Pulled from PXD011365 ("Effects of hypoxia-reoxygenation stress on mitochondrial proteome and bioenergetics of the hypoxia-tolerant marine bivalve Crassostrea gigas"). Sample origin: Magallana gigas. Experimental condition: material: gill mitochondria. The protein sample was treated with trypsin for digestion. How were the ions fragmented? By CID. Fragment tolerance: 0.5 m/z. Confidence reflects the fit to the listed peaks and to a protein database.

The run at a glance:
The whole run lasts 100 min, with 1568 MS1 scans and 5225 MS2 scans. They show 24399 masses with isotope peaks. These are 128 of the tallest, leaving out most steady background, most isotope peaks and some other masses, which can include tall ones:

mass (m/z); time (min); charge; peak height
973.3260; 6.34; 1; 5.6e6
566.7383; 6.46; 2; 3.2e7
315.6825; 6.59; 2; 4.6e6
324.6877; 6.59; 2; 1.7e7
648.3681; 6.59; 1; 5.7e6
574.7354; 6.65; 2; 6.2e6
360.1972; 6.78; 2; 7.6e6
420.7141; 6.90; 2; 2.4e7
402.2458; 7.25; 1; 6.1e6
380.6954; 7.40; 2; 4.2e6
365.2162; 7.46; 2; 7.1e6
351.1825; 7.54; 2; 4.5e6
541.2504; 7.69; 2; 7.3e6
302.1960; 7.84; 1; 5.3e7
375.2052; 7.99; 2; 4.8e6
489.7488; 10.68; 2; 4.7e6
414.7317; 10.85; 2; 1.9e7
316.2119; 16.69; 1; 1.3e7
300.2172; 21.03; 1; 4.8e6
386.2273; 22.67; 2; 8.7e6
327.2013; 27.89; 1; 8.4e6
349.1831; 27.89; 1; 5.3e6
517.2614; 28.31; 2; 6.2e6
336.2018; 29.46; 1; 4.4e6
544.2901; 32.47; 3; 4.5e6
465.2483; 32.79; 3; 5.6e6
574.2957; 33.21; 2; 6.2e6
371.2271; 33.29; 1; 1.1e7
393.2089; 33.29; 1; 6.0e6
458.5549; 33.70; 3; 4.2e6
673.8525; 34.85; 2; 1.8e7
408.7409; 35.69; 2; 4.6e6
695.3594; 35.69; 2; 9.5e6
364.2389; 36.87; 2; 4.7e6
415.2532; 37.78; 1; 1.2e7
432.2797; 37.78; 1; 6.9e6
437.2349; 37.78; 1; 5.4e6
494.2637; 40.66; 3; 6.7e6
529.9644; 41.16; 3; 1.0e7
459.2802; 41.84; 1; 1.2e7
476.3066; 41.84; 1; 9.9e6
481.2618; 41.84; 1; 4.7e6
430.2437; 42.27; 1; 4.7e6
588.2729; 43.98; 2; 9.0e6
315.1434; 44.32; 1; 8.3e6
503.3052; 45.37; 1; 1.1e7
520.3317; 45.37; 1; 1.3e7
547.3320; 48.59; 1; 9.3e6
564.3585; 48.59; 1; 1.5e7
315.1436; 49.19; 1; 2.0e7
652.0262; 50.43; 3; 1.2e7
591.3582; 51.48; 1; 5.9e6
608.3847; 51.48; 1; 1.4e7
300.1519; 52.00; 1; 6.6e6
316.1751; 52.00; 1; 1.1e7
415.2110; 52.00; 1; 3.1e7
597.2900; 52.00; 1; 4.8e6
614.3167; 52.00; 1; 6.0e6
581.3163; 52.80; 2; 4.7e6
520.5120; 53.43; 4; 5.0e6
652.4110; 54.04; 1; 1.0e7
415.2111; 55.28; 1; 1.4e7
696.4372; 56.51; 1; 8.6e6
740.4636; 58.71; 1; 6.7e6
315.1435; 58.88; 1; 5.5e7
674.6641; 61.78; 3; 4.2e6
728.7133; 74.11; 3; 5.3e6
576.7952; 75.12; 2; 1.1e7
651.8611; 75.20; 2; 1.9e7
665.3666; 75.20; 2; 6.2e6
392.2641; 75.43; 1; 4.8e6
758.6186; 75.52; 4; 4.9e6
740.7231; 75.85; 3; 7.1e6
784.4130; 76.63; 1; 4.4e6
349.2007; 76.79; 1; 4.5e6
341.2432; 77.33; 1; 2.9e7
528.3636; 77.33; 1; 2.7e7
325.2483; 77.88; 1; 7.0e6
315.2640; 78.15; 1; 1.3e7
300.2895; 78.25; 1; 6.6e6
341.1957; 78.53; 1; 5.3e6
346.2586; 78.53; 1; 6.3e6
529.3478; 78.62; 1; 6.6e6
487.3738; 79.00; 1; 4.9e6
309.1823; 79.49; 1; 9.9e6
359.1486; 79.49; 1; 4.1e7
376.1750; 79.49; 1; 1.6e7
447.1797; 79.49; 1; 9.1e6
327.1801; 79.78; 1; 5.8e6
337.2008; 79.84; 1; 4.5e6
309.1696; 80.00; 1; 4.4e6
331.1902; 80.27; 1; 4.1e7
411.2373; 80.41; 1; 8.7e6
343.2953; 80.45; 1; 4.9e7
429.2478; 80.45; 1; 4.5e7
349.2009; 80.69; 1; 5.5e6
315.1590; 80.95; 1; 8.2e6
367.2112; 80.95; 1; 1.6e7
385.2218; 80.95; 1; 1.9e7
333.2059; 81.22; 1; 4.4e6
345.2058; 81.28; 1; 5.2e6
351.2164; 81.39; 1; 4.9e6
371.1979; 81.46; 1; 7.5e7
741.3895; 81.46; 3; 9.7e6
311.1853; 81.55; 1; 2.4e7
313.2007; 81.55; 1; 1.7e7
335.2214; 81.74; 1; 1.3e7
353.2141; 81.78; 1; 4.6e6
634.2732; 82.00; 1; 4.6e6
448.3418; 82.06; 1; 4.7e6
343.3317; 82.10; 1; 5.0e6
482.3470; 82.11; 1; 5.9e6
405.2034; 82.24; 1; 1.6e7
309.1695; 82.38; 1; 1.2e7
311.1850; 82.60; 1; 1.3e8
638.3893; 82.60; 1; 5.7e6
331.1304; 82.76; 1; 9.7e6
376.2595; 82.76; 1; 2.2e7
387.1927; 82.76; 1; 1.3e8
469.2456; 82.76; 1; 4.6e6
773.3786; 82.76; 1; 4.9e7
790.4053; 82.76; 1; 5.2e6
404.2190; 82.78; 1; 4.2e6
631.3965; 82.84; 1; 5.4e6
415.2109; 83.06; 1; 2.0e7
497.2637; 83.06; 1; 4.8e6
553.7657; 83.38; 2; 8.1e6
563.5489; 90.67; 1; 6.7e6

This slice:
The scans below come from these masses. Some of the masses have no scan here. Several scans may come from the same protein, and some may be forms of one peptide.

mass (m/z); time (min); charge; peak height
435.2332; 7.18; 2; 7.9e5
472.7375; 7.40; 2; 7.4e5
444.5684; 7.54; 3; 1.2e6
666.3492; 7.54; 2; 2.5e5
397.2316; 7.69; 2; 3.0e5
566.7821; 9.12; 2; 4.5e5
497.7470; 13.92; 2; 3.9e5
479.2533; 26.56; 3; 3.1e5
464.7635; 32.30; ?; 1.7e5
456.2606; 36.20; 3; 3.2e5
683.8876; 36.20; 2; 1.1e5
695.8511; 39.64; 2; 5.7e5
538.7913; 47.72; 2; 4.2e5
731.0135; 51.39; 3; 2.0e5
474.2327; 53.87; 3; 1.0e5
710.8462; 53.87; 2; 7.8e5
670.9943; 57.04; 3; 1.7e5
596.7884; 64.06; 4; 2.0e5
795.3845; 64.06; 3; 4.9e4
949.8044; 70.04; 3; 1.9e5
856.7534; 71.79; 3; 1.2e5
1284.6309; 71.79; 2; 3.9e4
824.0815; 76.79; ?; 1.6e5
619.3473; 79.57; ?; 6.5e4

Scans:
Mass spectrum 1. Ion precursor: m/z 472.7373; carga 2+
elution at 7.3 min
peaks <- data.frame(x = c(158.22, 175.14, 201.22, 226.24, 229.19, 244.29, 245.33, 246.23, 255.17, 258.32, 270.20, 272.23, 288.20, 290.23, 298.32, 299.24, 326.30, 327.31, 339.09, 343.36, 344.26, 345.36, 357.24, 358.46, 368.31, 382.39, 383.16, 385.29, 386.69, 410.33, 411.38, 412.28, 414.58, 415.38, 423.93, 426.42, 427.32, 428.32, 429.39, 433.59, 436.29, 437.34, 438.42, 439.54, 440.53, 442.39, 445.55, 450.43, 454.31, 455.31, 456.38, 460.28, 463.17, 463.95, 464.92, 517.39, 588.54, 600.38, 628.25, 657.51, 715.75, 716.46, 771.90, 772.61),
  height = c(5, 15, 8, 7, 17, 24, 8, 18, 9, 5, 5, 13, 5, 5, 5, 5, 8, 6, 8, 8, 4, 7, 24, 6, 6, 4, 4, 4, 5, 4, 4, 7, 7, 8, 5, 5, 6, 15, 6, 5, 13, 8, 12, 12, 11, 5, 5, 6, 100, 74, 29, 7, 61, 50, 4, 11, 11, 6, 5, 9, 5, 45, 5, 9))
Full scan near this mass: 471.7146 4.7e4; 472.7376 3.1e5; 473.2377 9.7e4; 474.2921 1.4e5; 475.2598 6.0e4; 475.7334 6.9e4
Putative peptide: VEGAAGDPTK
Match confidence: secure
Source protein: Filamin-C (CGI_10003521, K1PW06, Magallana gigas)
Fragment annotation:
201.22  a2
229.19  b2
258.32  a3
345.36  y3
357.24  b4
410.33  b5-H2O
428.32  b5
442.39  y4-H2O
460.28  y4
517.39  y5
600.38  b7
716.46  y8

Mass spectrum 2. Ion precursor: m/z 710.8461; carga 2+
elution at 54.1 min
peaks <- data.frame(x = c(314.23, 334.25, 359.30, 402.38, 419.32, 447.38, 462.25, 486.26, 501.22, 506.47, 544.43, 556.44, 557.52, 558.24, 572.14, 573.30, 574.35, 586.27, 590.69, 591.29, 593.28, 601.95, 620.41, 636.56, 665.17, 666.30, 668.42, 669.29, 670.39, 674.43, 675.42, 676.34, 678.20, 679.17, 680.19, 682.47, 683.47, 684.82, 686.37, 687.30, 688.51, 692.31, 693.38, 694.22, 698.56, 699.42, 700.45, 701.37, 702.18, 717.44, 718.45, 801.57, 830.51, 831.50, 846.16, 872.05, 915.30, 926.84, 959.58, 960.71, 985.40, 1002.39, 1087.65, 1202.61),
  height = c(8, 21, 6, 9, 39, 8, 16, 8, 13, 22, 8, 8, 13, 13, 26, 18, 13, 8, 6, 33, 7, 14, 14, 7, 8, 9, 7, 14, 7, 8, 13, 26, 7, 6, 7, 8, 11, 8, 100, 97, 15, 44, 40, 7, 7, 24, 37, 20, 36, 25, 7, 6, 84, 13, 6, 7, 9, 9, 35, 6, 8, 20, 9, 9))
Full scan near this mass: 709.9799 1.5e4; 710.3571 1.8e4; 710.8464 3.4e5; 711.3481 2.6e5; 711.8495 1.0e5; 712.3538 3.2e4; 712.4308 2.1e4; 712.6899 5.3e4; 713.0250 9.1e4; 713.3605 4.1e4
Putative peptide: FADQEIPNSPFR
Match confidence: secure
Source protein: Filamin-C (CGI_10003521, K1PW06, Magallana gigas)
Fragment annotation:
334.25  b3
359.30  y6^2+
419.32  y3
462.25  b4
506.47  y4
544.43  y9^2+
591.29  b5
601.95  y10^2+
620.41  y5
686.37  b6-H2O
699.42  y6-H2O
700.45  y6-NH3
701.37  y6-NH3 13C
702.18  prec-H2O^2+
717.44  y6
718.45  y6 13C
801.57  b7
830.51  y7
831.50  y7 13C
959.58  y8
960.71  y8 13C
985.40  b9-NH3
1002.39  b9
1087.65  y9
1202.61  y10

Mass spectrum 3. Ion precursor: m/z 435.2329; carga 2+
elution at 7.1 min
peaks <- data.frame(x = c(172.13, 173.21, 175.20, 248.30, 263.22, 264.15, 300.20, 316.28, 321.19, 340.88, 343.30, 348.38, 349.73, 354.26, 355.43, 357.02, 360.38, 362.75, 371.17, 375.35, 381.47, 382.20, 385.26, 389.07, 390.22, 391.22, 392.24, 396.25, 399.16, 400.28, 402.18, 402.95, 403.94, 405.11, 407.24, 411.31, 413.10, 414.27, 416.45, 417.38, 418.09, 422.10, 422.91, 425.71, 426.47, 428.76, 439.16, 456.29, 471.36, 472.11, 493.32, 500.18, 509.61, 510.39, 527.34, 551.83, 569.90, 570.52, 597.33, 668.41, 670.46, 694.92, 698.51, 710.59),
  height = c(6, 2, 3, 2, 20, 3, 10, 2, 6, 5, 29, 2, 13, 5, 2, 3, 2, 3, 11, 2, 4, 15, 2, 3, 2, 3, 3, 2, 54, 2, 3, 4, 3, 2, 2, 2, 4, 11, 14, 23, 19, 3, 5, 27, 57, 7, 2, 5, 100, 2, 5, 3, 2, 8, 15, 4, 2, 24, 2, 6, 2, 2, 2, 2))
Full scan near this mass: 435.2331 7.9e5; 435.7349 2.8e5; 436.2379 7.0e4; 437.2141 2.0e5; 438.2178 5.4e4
Putative peptide: GNQVGAPAR
Match confidence: secure
Source protein: Filamin-C (CGI_10003521, K1PW06, Magallana gigas)
Fragment annotation:
172.13  b2
175.20  y1
300.20  b3
343.30  y3
349.73  y7^2+
382.20  b4-NH3
399.16  b4
400.28  b4 13C
414.27  y4
426.47  prec-H2O^2+
456.29  b5
471.36  y5
510.39  b6-NH3
527.34  b6
570.52  y6
698.51  y7

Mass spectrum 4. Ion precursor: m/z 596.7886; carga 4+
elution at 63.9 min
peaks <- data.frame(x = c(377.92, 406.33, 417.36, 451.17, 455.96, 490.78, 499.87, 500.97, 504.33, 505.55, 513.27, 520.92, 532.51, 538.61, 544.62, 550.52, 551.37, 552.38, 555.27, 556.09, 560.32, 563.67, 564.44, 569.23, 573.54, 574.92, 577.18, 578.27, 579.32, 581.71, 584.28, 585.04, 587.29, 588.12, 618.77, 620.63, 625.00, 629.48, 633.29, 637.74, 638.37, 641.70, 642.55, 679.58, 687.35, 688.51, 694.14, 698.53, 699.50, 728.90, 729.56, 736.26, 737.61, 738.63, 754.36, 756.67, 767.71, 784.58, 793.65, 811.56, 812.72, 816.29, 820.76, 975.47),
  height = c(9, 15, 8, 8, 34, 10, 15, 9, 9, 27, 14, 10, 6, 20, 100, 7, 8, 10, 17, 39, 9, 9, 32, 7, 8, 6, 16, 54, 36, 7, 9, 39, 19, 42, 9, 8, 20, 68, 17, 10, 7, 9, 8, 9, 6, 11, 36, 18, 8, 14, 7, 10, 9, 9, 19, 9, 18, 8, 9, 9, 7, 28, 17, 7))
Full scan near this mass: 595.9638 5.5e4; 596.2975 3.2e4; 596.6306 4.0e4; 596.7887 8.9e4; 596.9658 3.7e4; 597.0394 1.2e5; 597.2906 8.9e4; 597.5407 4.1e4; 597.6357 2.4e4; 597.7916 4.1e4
Putative peptide: DM(ox)HIPGSPFEFTVGPITGGGSHK
Match confidence: probable
Source protein: Filamin-C (CGI_10003521, K1PW06, Magallana gigas)
Fragment annotation:
377.92  b7^2+
455.96  y10^2+
499.87  b9^2+
505.55  y11^2+
513.27  b4
544.62  y16^3+
556.09  y12^2+
564.44  b10^2+
573.54  y17^3+
629.48  y13^2+
637.74  b11^2+
688.51  b12^2+
694.14  y14^2+
736.26  b7-H2O
754.36  b7
767.71  y15^2+
816.29  y16^2+

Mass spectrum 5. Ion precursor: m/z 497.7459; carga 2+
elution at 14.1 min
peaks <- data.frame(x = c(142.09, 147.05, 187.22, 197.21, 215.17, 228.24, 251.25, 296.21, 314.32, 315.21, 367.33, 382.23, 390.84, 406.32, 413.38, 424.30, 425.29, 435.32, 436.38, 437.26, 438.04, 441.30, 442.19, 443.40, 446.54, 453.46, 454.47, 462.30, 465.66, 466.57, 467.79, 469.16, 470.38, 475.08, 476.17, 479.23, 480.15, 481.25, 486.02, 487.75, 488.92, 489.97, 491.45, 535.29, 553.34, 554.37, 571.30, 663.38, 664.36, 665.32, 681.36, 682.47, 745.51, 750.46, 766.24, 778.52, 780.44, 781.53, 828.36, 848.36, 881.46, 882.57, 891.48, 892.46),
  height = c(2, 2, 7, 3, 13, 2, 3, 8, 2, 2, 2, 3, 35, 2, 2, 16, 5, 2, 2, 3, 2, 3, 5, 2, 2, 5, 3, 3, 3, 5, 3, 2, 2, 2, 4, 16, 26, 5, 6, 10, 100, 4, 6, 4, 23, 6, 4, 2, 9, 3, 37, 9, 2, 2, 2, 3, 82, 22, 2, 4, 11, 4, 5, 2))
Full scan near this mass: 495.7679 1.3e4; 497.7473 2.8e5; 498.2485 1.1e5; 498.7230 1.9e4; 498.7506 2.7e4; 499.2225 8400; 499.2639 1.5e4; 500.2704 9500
Putative peptide: LTVQEGGM(diox)K
Match confidence: probable
Source protein: Phosphate carrier protein, mitochondrial (CGI_10012871, K1QYT5, Magallana gigas)
Fragment annotation:
147.05  y1
187.22  a2
197.21  b2-H2O
215.17  b2
296.21  b3-H2O
314.32  b3
367.33  y3
390.84  y7^2+
424.30  y4 or b4-H2O
441.30  y8^2+
442.19  b4
488.92  prec-H2O^2+
535.29  y5-H2O
553.34  y5
571.30  b5
663.38  y6-H2O
664.36  y6-NH3
665.32  y6-NH3 13C
681.36  y6
682.47  y6 13C
780.44  y7
781.53  y7 13C
848.36  b8
881.46  y8
882.57  y8 13C

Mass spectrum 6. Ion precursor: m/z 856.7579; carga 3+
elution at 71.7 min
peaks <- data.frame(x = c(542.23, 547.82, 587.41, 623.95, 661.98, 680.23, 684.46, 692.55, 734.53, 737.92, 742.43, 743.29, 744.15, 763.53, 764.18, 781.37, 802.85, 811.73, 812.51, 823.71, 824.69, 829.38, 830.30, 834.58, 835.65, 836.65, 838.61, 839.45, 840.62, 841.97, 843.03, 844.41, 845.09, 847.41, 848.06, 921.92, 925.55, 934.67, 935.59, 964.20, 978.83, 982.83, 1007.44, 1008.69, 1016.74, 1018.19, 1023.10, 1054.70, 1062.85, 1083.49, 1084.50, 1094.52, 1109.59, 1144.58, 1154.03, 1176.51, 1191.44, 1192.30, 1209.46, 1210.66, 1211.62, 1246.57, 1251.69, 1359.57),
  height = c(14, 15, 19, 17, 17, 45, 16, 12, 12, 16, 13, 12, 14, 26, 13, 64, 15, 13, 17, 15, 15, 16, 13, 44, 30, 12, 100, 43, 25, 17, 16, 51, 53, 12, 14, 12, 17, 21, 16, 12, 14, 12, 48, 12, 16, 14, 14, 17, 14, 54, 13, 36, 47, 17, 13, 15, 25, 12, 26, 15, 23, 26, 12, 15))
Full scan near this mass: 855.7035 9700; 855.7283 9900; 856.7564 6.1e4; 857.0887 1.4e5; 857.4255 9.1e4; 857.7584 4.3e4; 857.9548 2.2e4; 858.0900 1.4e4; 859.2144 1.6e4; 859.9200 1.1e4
Putative peptide: VYGPGLNPEGVYLDSPTEFTVDAK
Match confidence: probable
Source protein: Filamin-C (CGI_10003521, K1PW06, Magallana gigas)
Fragment annotation:
623.95  b12^2+
661.98  y12^2+
680.23  y6 or b13^2+
737.92  b14^2+
781.37  b15^2+
934.67  y17^2+
1007.44  y9
1083.49  b11
1084.50  b11 13C
1094.52  y10
1109.59  b21-H2O^2+
1154.03  y22^2+
1176.51  b22^2+
1209.46  y11
1210.66  y11 13C
1211.62  b23^2+
1246.57  b12
1359.57  b13

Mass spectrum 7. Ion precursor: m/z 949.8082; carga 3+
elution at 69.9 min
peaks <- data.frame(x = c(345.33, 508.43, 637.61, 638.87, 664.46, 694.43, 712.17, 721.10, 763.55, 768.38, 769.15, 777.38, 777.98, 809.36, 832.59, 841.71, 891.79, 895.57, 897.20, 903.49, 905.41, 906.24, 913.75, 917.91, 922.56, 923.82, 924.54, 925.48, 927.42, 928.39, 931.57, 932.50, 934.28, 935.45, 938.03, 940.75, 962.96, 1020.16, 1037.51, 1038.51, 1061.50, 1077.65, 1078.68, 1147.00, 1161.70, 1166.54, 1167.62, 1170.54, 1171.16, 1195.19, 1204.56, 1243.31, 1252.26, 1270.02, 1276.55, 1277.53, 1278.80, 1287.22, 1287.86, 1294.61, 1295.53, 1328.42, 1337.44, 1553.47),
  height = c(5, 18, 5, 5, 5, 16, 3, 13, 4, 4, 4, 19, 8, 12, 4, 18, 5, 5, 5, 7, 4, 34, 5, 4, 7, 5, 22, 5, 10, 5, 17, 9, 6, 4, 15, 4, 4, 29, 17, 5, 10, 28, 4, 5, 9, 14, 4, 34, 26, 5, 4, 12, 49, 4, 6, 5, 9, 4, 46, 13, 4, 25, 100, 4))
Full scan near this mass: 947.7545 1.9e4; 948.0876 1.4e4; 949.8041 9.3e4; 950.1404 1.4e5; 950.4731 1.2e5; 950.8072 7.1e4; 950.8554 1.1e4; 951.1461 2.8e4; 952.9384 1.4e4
Putative peptide: ARVISPSGTEEEALIQEIDDGEYAVR
Match confidence: secure
Source protein: Filamin-C (CGI_10003521, K1PW06, Magallana gigas)
Fragment annotation:
345.33  y3
508.43  y4
664.46  b13^2+
694.43  y6 or b7-NH3
721.10  b14^2+
777.38  b15^2+
809.36  y7
832.59  b16-H2O^2+
841.71  b16^2+
906.24  b17^2+
924.54  y8
1020.16  b19^2+
1037.51  y9
1038.51  y9 13C
1077.65  b20^2+
1166.54  y10
1167.62  y10 13C
1170.54  b22^2+
1204.56  y22^2+
1243.31  b23-H2O^2+
1252.26  b23^2+
1276.55  y11-H2O
1277.53  y11-H2O 13C
1278.80  b24-H2O^2+
1287.86  b24^2+
1294.61  y11
1295.53  y11 13C
1328.42  b25-H2O^2+
1337.44  b25^2+

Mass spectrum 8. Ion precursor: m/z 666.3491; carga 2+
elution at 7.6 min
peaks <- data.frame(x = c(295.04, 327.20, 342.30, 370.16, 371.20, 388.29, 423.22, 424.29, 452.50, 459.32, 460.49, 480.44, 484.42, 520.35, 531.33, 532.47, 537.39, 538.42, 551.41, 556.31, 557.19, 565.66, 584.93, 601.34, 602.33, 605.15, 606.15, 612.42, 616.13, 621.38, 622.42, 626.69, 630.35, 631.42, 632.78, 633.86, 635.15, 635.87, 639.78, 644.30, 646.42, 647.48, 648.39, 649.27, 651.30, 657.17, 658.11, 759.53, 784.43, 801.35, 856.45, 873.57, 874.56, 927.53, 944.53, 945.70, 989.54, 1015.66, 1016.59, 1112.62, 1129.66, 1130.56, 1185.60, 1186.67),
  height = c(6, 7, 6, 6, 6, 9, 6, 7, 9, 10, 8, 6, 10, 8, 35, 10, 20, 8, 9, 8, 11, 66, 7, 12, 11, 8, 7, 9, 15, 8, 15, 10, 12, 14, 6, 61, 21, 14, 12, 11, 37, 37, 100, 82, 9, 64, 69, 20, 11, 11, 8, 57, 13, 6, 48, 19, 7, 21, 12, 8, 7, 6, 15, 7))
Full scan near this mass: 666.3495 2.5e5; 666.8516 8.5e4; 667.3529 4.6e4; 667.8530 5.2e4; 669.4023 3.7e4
Putative peptide: TTNAANIDANKAK
Match confidence: secure
Source protein: protein-tyrosine-phosphatase (A0A8W8J8L1, Magallana gigas)
Fragment annotation:
370.16  b4-H2O
371.20  b4-NH3
388.29  b4
459.32  b5
531.33  y5
532.47  y5 13C
556.31  b6-NH3
565.66  y11^2+
616.13  y12^2+
646.42  y6
657.17  prec-H2O^2+
759.53  y7
784.43  b8-NH3
801.35  b8
856.45  y8-NH3
873.57  y8
874.56  y8 13C
927.53  y9-NH3
944.53  y9
945.70  y9 13C
1015.66  y10
1016.59  y10 13C
1112.62  y11-NH3
1129.66  y11
1130.56  y11 13C
1185.60  b12
1186.67  b12 13C

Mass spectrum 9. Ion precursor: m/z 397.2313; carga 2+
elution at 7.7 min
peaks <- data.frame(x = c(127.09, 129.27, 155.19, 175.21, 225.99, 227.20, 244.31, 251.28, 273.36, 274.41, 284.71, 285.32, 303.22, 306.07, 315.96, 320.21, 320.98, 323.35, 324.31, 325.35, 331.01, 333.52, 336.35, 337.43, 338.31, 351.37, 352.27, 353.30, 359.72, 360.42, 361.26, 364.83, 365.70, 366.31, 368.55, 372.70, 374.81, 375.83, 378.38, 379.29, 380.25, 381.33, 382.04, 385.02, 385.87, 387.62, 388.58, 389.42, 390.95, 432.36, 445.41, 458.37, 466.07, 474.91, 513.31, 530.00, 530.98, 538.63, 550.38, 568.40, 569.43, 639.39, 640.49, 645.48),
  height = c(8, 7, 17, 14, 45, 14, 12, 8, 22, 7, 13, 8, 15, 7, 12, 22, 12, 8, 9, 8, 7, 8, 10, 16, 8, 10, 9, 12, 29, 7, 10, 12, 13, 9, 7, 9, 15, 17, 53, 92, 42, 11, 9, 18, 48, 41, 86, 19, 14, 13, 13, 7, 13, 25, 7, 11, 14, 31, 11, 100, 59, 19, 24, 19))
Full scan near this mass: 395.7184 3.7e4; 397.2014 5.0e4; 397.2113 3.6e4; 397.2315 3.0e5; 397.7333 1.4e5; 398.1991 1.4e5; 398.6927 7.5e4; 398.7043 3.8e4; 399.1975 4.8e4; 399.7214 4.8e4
Putative peptide: GPAPVQPK
Match confidence: probable
Source protein: Filamin-C (CGI_10003521, K1PW06, Magallana gigas)
Fragment annotation:
127.09  a2
129.27  y1-H2O
155.19  b2
225.99  b3
244.31  y2
323.35  b4
388.58  prec-H2O^2+
550.38  b6
568.40  y5
639.39  y6

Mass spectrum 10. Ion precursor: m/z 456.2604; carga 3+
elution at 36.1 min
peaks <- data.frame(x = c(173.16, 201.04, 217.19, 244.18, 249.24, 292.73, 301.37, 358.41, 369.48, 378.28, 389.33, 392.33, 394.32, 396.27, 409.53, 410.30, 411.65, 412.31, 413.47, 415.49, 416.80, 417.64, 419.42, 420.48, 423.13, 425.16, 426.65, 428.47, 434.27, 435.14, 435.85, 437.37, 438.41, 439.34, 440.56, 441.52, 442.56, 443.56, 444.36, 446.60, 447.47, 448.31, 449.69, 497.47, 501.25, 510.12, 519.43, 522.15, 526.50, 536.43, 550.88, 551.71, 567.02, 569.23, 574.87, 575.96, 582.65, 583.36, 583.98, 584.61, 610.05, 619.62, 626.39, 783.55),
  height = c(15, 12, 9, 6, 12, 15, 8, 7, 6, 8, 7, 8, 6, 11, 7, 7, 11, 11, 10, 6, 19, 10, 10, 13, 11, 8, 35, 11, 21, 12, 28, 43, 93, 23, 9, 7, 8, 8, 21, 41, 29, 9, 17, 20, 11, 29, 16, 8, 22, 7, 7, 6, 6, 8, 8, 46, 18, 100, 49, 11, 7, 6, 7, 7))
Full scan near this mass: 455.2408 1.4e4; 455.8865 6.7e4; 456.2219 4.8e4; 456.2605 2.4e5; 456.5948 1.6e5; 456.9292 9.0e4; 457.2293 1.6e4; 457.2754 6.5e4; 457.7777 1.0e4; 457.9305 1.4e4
Putative peptide: DTIRPSISPVPGK
Match confidence: secure
Source protein: Filamin-C (CGI_10003521, K1PW06, Magallana gigas)
Fragment annotation:
217.19  b2
249.24  y5^2+
301.37  y3
392.33  b7^2+
435.85  b8^2+
497.47  y5
519.43  y10^2+
575.96  y11^2+
582.65  b11^2+
583.36  b5
626.39  y12^2+
783.55  b7

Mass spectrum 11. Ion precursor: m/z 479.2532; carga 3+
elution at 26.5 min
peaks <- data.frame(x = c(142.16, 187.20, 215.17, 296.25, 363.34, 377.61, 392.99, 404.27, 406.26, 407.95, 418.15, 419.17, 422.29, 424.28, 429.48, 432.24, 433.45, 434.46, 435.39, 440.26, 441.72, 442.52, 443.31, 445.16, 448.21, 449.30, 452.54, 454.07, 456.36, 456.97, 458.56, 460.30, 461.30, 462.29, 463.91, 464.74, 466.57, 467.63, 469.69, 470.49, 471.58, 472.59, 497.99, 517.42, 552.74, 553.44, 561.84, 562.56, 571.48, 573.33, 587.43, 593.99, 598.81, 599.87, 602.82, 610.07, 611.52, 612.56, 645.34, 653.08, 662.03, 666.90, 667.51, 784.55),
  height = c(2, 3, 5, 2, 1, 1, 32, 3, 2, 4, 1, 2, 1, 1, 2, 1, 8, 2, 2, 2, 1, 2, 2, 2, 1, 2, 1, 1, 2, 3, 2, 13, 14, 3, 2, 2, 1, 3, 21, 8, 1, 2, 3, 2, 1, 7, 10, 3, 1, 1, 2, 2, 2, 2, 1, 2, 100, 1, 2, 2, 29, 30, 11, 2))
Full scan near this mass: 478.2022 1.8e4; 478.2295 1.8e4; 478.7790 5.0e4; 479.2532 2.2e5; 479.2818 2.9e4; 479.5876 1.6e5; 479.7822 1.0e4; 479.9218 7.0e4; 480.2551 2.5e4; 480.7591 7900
Putative peptide: no confident match

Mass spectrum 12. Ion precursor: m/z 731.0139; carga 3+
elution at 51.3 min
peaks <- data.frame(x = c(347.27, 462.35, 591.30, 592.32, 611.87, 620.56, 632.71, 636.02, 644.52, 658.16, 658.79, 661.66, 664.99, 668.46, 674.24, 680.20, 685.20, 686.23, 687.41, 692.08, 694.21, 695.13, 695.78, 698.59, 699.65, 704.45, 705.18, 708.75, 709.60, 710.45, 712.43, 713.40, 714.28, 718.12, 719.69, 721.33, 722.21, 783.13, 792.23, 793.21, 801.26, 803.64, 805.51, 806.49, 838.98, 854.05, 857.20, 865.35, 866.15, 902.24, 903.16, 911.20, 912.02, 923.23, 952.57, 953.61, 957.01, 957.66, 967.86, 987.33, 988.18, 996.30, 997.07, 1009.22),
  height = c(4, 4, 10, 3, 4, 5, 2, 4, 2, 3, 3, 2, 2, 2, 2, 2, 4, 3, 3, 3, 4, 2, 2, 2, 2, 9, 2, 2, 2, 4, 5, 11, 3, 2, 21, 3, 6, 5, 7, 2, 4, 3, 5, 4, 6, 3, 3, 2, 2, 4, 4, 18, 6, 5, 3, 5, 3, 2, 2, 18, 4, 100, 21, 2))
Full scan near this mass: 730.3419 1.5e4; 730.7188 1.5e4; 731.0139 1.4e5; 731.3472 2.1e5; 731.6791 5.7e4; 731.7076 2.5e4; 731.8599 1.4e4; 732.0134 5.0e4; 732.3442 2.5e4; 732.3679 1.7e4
Putative peptide: TVGINTGHVGTSDFTLEDGDR
Match confidence: secure
Source protein: Uncharacterized protein (A0A8W8MH17, Magallana gigas)
Fragment annotation:
347.27  y3
462.35  y4
591.30  y5
592.32  y5 13C
704.45  y6
805.51  y7
911.20  y17^2+
952.57  y8
987.33  y19-H2O^2+
996.30  y19^2+

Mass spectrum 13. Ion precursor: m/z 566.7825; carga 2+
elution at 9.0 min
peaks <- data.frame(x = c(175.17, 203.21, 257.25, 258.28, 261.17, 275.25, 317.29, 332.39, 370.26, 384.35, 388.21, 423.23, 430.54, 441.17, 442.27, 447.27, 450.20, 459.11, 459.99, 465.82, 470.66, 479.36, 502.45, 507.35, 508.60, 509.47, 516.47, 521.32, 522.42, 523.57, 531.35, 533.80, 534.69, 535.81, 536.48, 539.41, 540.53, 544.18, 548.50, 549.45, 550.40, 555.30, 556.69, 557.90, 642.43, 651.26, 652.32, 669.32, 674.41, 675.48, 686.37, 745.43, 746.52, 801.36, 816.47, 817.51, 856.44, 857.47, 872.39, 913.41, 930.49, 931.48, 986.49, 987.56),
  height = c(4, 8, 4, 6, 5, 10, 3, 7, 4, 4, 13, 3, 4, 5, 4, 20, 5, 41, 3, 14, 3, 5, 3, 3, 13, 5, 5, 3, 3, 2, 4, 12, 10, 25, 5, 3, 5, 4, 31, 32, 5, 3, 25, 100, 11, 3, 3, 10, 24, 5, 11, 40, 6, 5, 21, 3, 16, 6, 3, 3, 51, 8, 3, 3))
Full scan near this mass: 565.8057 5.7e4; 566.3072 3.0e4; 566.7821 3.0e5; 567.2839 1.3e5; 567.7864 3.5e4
Against scan 8, the neutral mass is about 199.13 Da lighter. The peaks in common include scan 8's b4, b5 and b8. Shifted by that mass: scan 8's b12 to 986.49 (b10 here), y5 to 332.39 (y3 here), y6 to 447.27 (y4 here), y8 to 674.41 (y6 here), y9 to 745.43 (y7 here).
Putative peptide: TTNAANIDANK
Match confidence: secure
Source protein: protein-tyrosine-phosphatase (A0A8W8J8L1, Magallana gigas)
Fragment annotation:
175.17  a2
203.21  b2
261.17  y2
317.29  b3
332.39  y3
370.26  b4-H2O
388.21  b4
441.17  b5-H2O
447.27  y4
459.11  b5
459.99  b5 13C
465.82  y9^2+
555.30  b6-H2O
557.90  prec-H2O^2+
669.32  b7-NH3
674.41  y6
675.48  y6 13C
686.37  b7
745.43  y7
746.52  y7 13C
801.36  b8
816.47  y8
817.51  y8 13C
872.39  b9
930.49  y9
931.48  y9 13C
986.49  b10

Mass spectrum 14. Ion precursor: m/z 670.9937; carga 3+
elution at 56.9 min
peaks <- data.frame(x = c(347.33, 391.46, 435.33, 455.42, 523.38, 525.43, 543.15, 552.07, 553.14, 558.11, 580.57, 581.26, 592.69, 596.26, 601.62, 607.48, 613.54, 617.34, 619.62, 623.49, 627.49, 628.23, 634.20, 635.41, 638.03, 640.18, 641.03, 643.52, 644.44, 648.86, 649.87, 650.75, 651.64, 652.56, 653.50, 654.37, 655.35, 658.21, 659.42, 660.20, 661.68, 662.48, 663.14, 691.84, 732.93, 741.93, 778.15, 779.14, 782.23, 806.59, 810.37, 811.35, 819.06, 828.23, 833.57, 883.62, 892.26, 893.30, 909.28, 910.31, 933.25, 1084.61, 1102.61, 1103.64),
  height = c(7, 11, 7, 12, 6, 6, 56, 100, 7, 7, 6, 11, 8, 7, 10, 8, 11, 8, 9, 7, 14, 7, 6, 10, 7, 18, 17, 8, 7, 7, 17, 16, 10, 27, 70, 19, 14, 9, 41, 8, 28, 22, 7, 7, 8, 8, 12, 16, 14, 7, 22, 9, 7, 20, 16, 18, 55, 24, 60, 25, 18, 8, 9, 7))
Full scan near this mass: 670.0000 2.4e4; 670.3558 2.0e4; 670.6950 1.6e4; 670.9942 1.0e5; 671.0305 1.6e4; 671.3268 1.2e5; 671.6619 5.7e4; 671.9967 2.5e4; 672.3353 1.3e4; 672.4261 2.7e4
Putative peptide: unassigned

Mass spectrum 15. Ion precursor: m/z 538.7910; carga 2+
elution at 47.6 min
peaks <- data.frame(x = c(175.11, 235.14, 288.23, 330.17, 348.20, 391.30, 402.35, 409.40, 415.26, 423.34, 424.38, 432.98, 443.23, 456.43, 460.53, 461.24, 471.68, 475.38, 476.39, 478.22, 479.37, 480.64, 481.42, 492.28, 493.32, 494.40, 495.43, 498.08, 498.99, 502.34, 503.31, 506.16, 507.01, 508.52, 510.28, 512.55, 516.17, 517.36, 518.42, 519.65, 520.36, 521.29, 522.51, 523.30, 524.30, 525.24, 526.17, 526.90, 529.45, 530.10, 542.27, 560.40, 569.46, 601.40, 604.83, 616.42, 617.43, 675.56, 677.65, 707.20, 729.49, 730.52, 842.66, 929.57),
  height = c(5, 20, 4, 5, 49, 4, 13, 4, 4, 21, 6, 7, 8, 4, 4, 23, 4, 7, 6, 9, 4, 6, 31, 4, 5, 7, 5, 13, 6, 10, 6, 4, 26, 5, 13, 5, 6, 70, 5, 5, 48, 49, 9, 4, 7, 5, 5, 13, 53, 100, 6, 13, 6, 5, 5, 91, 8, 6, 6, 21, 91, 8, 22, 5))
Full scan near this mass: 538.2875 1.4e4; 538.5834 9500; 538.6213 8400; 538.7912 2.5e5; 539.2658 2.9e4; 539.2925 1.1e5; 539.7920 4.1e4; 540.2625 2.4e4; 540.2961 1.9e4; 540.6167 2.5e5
Putative peptide: M(ox)SLLVDNLR
Match confidence: secure
Source protein: a variant or close relative of protein-tyrosine-phosphatase (A0A8W8J8L1, Magallana gigas)
Fragment annotation:
175.11  y1
235.14  b2
288.23  y2
330.17  b3-H2O
348.20  b3
402.35  y3
443.23  b4-H2O
461.24  b4
517.36  y4
518.42  y4 13C
530.10  prec-H2O^2+
560.40  b5
616.42  y5
617.43  y5 13C
675.56  b6
729.49  y6
730.52  y6 13C
842.66  y7
929.57  y8

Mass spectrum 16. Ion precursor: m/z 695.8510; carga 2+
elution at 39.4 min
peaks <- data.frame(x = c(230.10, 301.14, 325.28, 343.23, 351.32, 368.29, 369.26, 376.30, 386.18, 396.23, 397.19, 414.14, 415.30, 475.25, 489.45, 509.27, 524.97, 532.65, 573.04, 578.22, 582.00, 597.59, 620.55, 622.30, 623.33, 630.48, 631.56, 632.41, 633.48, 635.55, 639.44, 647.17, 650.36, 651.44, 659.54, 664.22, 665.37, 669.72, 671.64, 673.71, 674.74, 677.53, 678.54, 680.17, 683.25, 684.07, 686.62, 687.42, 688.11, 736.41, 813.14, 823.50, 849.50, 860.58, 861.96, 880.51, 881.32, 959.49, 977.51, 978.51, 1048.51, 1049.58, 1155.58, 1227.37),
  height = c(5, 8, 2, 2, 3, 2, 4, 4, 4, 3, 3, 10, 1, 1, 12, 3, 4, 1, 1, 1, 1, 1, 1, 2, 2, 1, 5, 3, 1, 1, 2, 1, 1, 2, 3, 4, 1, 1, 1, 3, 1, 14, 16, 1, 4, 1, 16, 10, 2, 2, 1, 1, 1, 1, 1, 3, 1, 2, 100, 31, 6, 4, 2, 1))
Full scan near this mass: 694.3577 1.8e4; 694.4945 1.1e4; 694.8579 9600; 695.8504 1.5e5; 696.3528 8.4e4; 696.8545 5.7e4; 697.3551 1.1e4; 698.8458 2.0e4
Putative peptide: LN(deam)NAPGSNFVSAAK
Match confidence: favoured
Close rivals: LNN(deam)APGSNFVSAAK (outside chance)
The fragments leave the site open.
Source protein: Phosphate carrier protein, mitochondrial (CGI_10012871, K1QYT5, Magallana gigas)
Fragment annotation for the leading candidate:
343.23  b3
376.30  y4
386.18  a4
396.23  b4-H2O
397.19  b4-NH3
414.14  b4
415.30  b4 13C
489.45  y10^2+
524.97  y11^2+
686.62  prec-H2O^2+
736.41  y7
880.51  y9
881.32  y9 13C
977.51  y10
978.51  y10 13C
1048.51  y11
1049.58  y11 13C

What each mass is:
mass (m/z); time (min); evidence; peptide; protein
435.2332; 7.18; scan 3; GNQVGAPAR; Filamin-C (K1PW06)
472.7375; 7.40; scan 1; VEGAAGDPTK; Filamin-C (K1PW06)
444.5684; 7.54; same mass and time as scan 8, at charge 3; TTNAANIDANKAK; protein-tyrosine-phosphatase (A0A8W8J8L1)
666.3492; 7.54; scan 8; TTNAANIDANKAK; protein-tyrosine-phosphatase (A0A8W8J8L1)
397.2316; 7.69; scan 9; GPAPVQPK; Filamin-C (K1PW06)
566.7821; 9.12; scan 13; TTNAANIDANK; protein-tyrosine-phosphatase (A0A8W8J8L1)
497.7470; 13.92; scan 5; LTVQEGGM(diox)K; Phosphate carrier protein, mitochondrial (K1QYT5)
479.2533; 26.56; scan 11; unassigned; -
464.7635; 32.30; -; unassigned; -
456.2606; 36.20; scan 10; DTIRPSISPVPGK; Filamin-C (K1PW06)
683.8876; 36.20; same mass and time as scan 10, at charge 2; DTIRPSISPVPGK; Filamin-C (K1PW06)
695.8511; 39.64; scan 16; LN(deam)NAPGSNFVSAAK (site uncertain); Phosphate carrier protein, mitochondrial (K1QYT5)
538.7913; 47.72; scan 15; M(ox)SLLVDNLR; a variant or close relative of protein-tyrosine-phosphatase (A0A8W8J8L1)
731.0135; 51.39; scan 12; TVGINTGHVGTSDFTLEDGDR; Uncharacterized protein (A0A8W8MH17)
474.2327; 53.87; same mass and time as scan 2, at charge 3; FADQEIPNSPFR; Filamin-C (K1PW06)
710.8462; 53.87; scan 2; FADQEIPNSPFR; Filamin-C (K1PW06)
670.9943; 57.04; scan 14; unassigned; -
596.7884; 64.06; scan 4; DM(ox)HIPGSPFEFTVGPITGGGSHK; Filamin-C (K1PW06)
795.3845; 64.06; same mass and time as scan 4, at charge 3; DM(ox)HIPGSPFEFTVGPITGGGSHK; Filamin-C (K1PW06)
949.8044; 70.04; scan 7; ARVISPSGTEEEALIQEIDDGEYAVR; Filamin-C (K1PW06)
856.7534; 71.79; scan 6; VYGPGLNPEGVYLDSPTEFTVDAK; Filamin-C (K1PW06)
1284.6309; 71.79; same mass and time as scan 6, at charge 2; VYGPGLNPEGVYLDSPTEFTVDAK; Filamin-C (K1PW06)
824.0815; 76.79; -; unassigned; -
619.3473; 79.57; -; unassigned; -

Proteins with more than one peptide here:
- Scans 1, 2, 3, 4, 6, 7, 9 and 10: 8 peptides of Filamin-C (CGI_10003521, K1PW06, Magallana gigas). These scans cover residues 346-354, 425-434, 491-503, 1264-1271, 1621-1644, 1789-1800, 2591-2613 and 2740-2765 of its 3016 residues.
- Scans 5 and 16: 2 peptides of Phosphate carrier protein, mitochondrial (CGI_10012871, K1QYT5, Magallana gigas). These scans cover residues 250-258 and 432-445 of its 503 residues.
- Scans 8, 13 and 15: 3 peptides of protein-tyrosine-phosphatase (A0A8W8J8L1, Magallana gigas) or of its close relatives.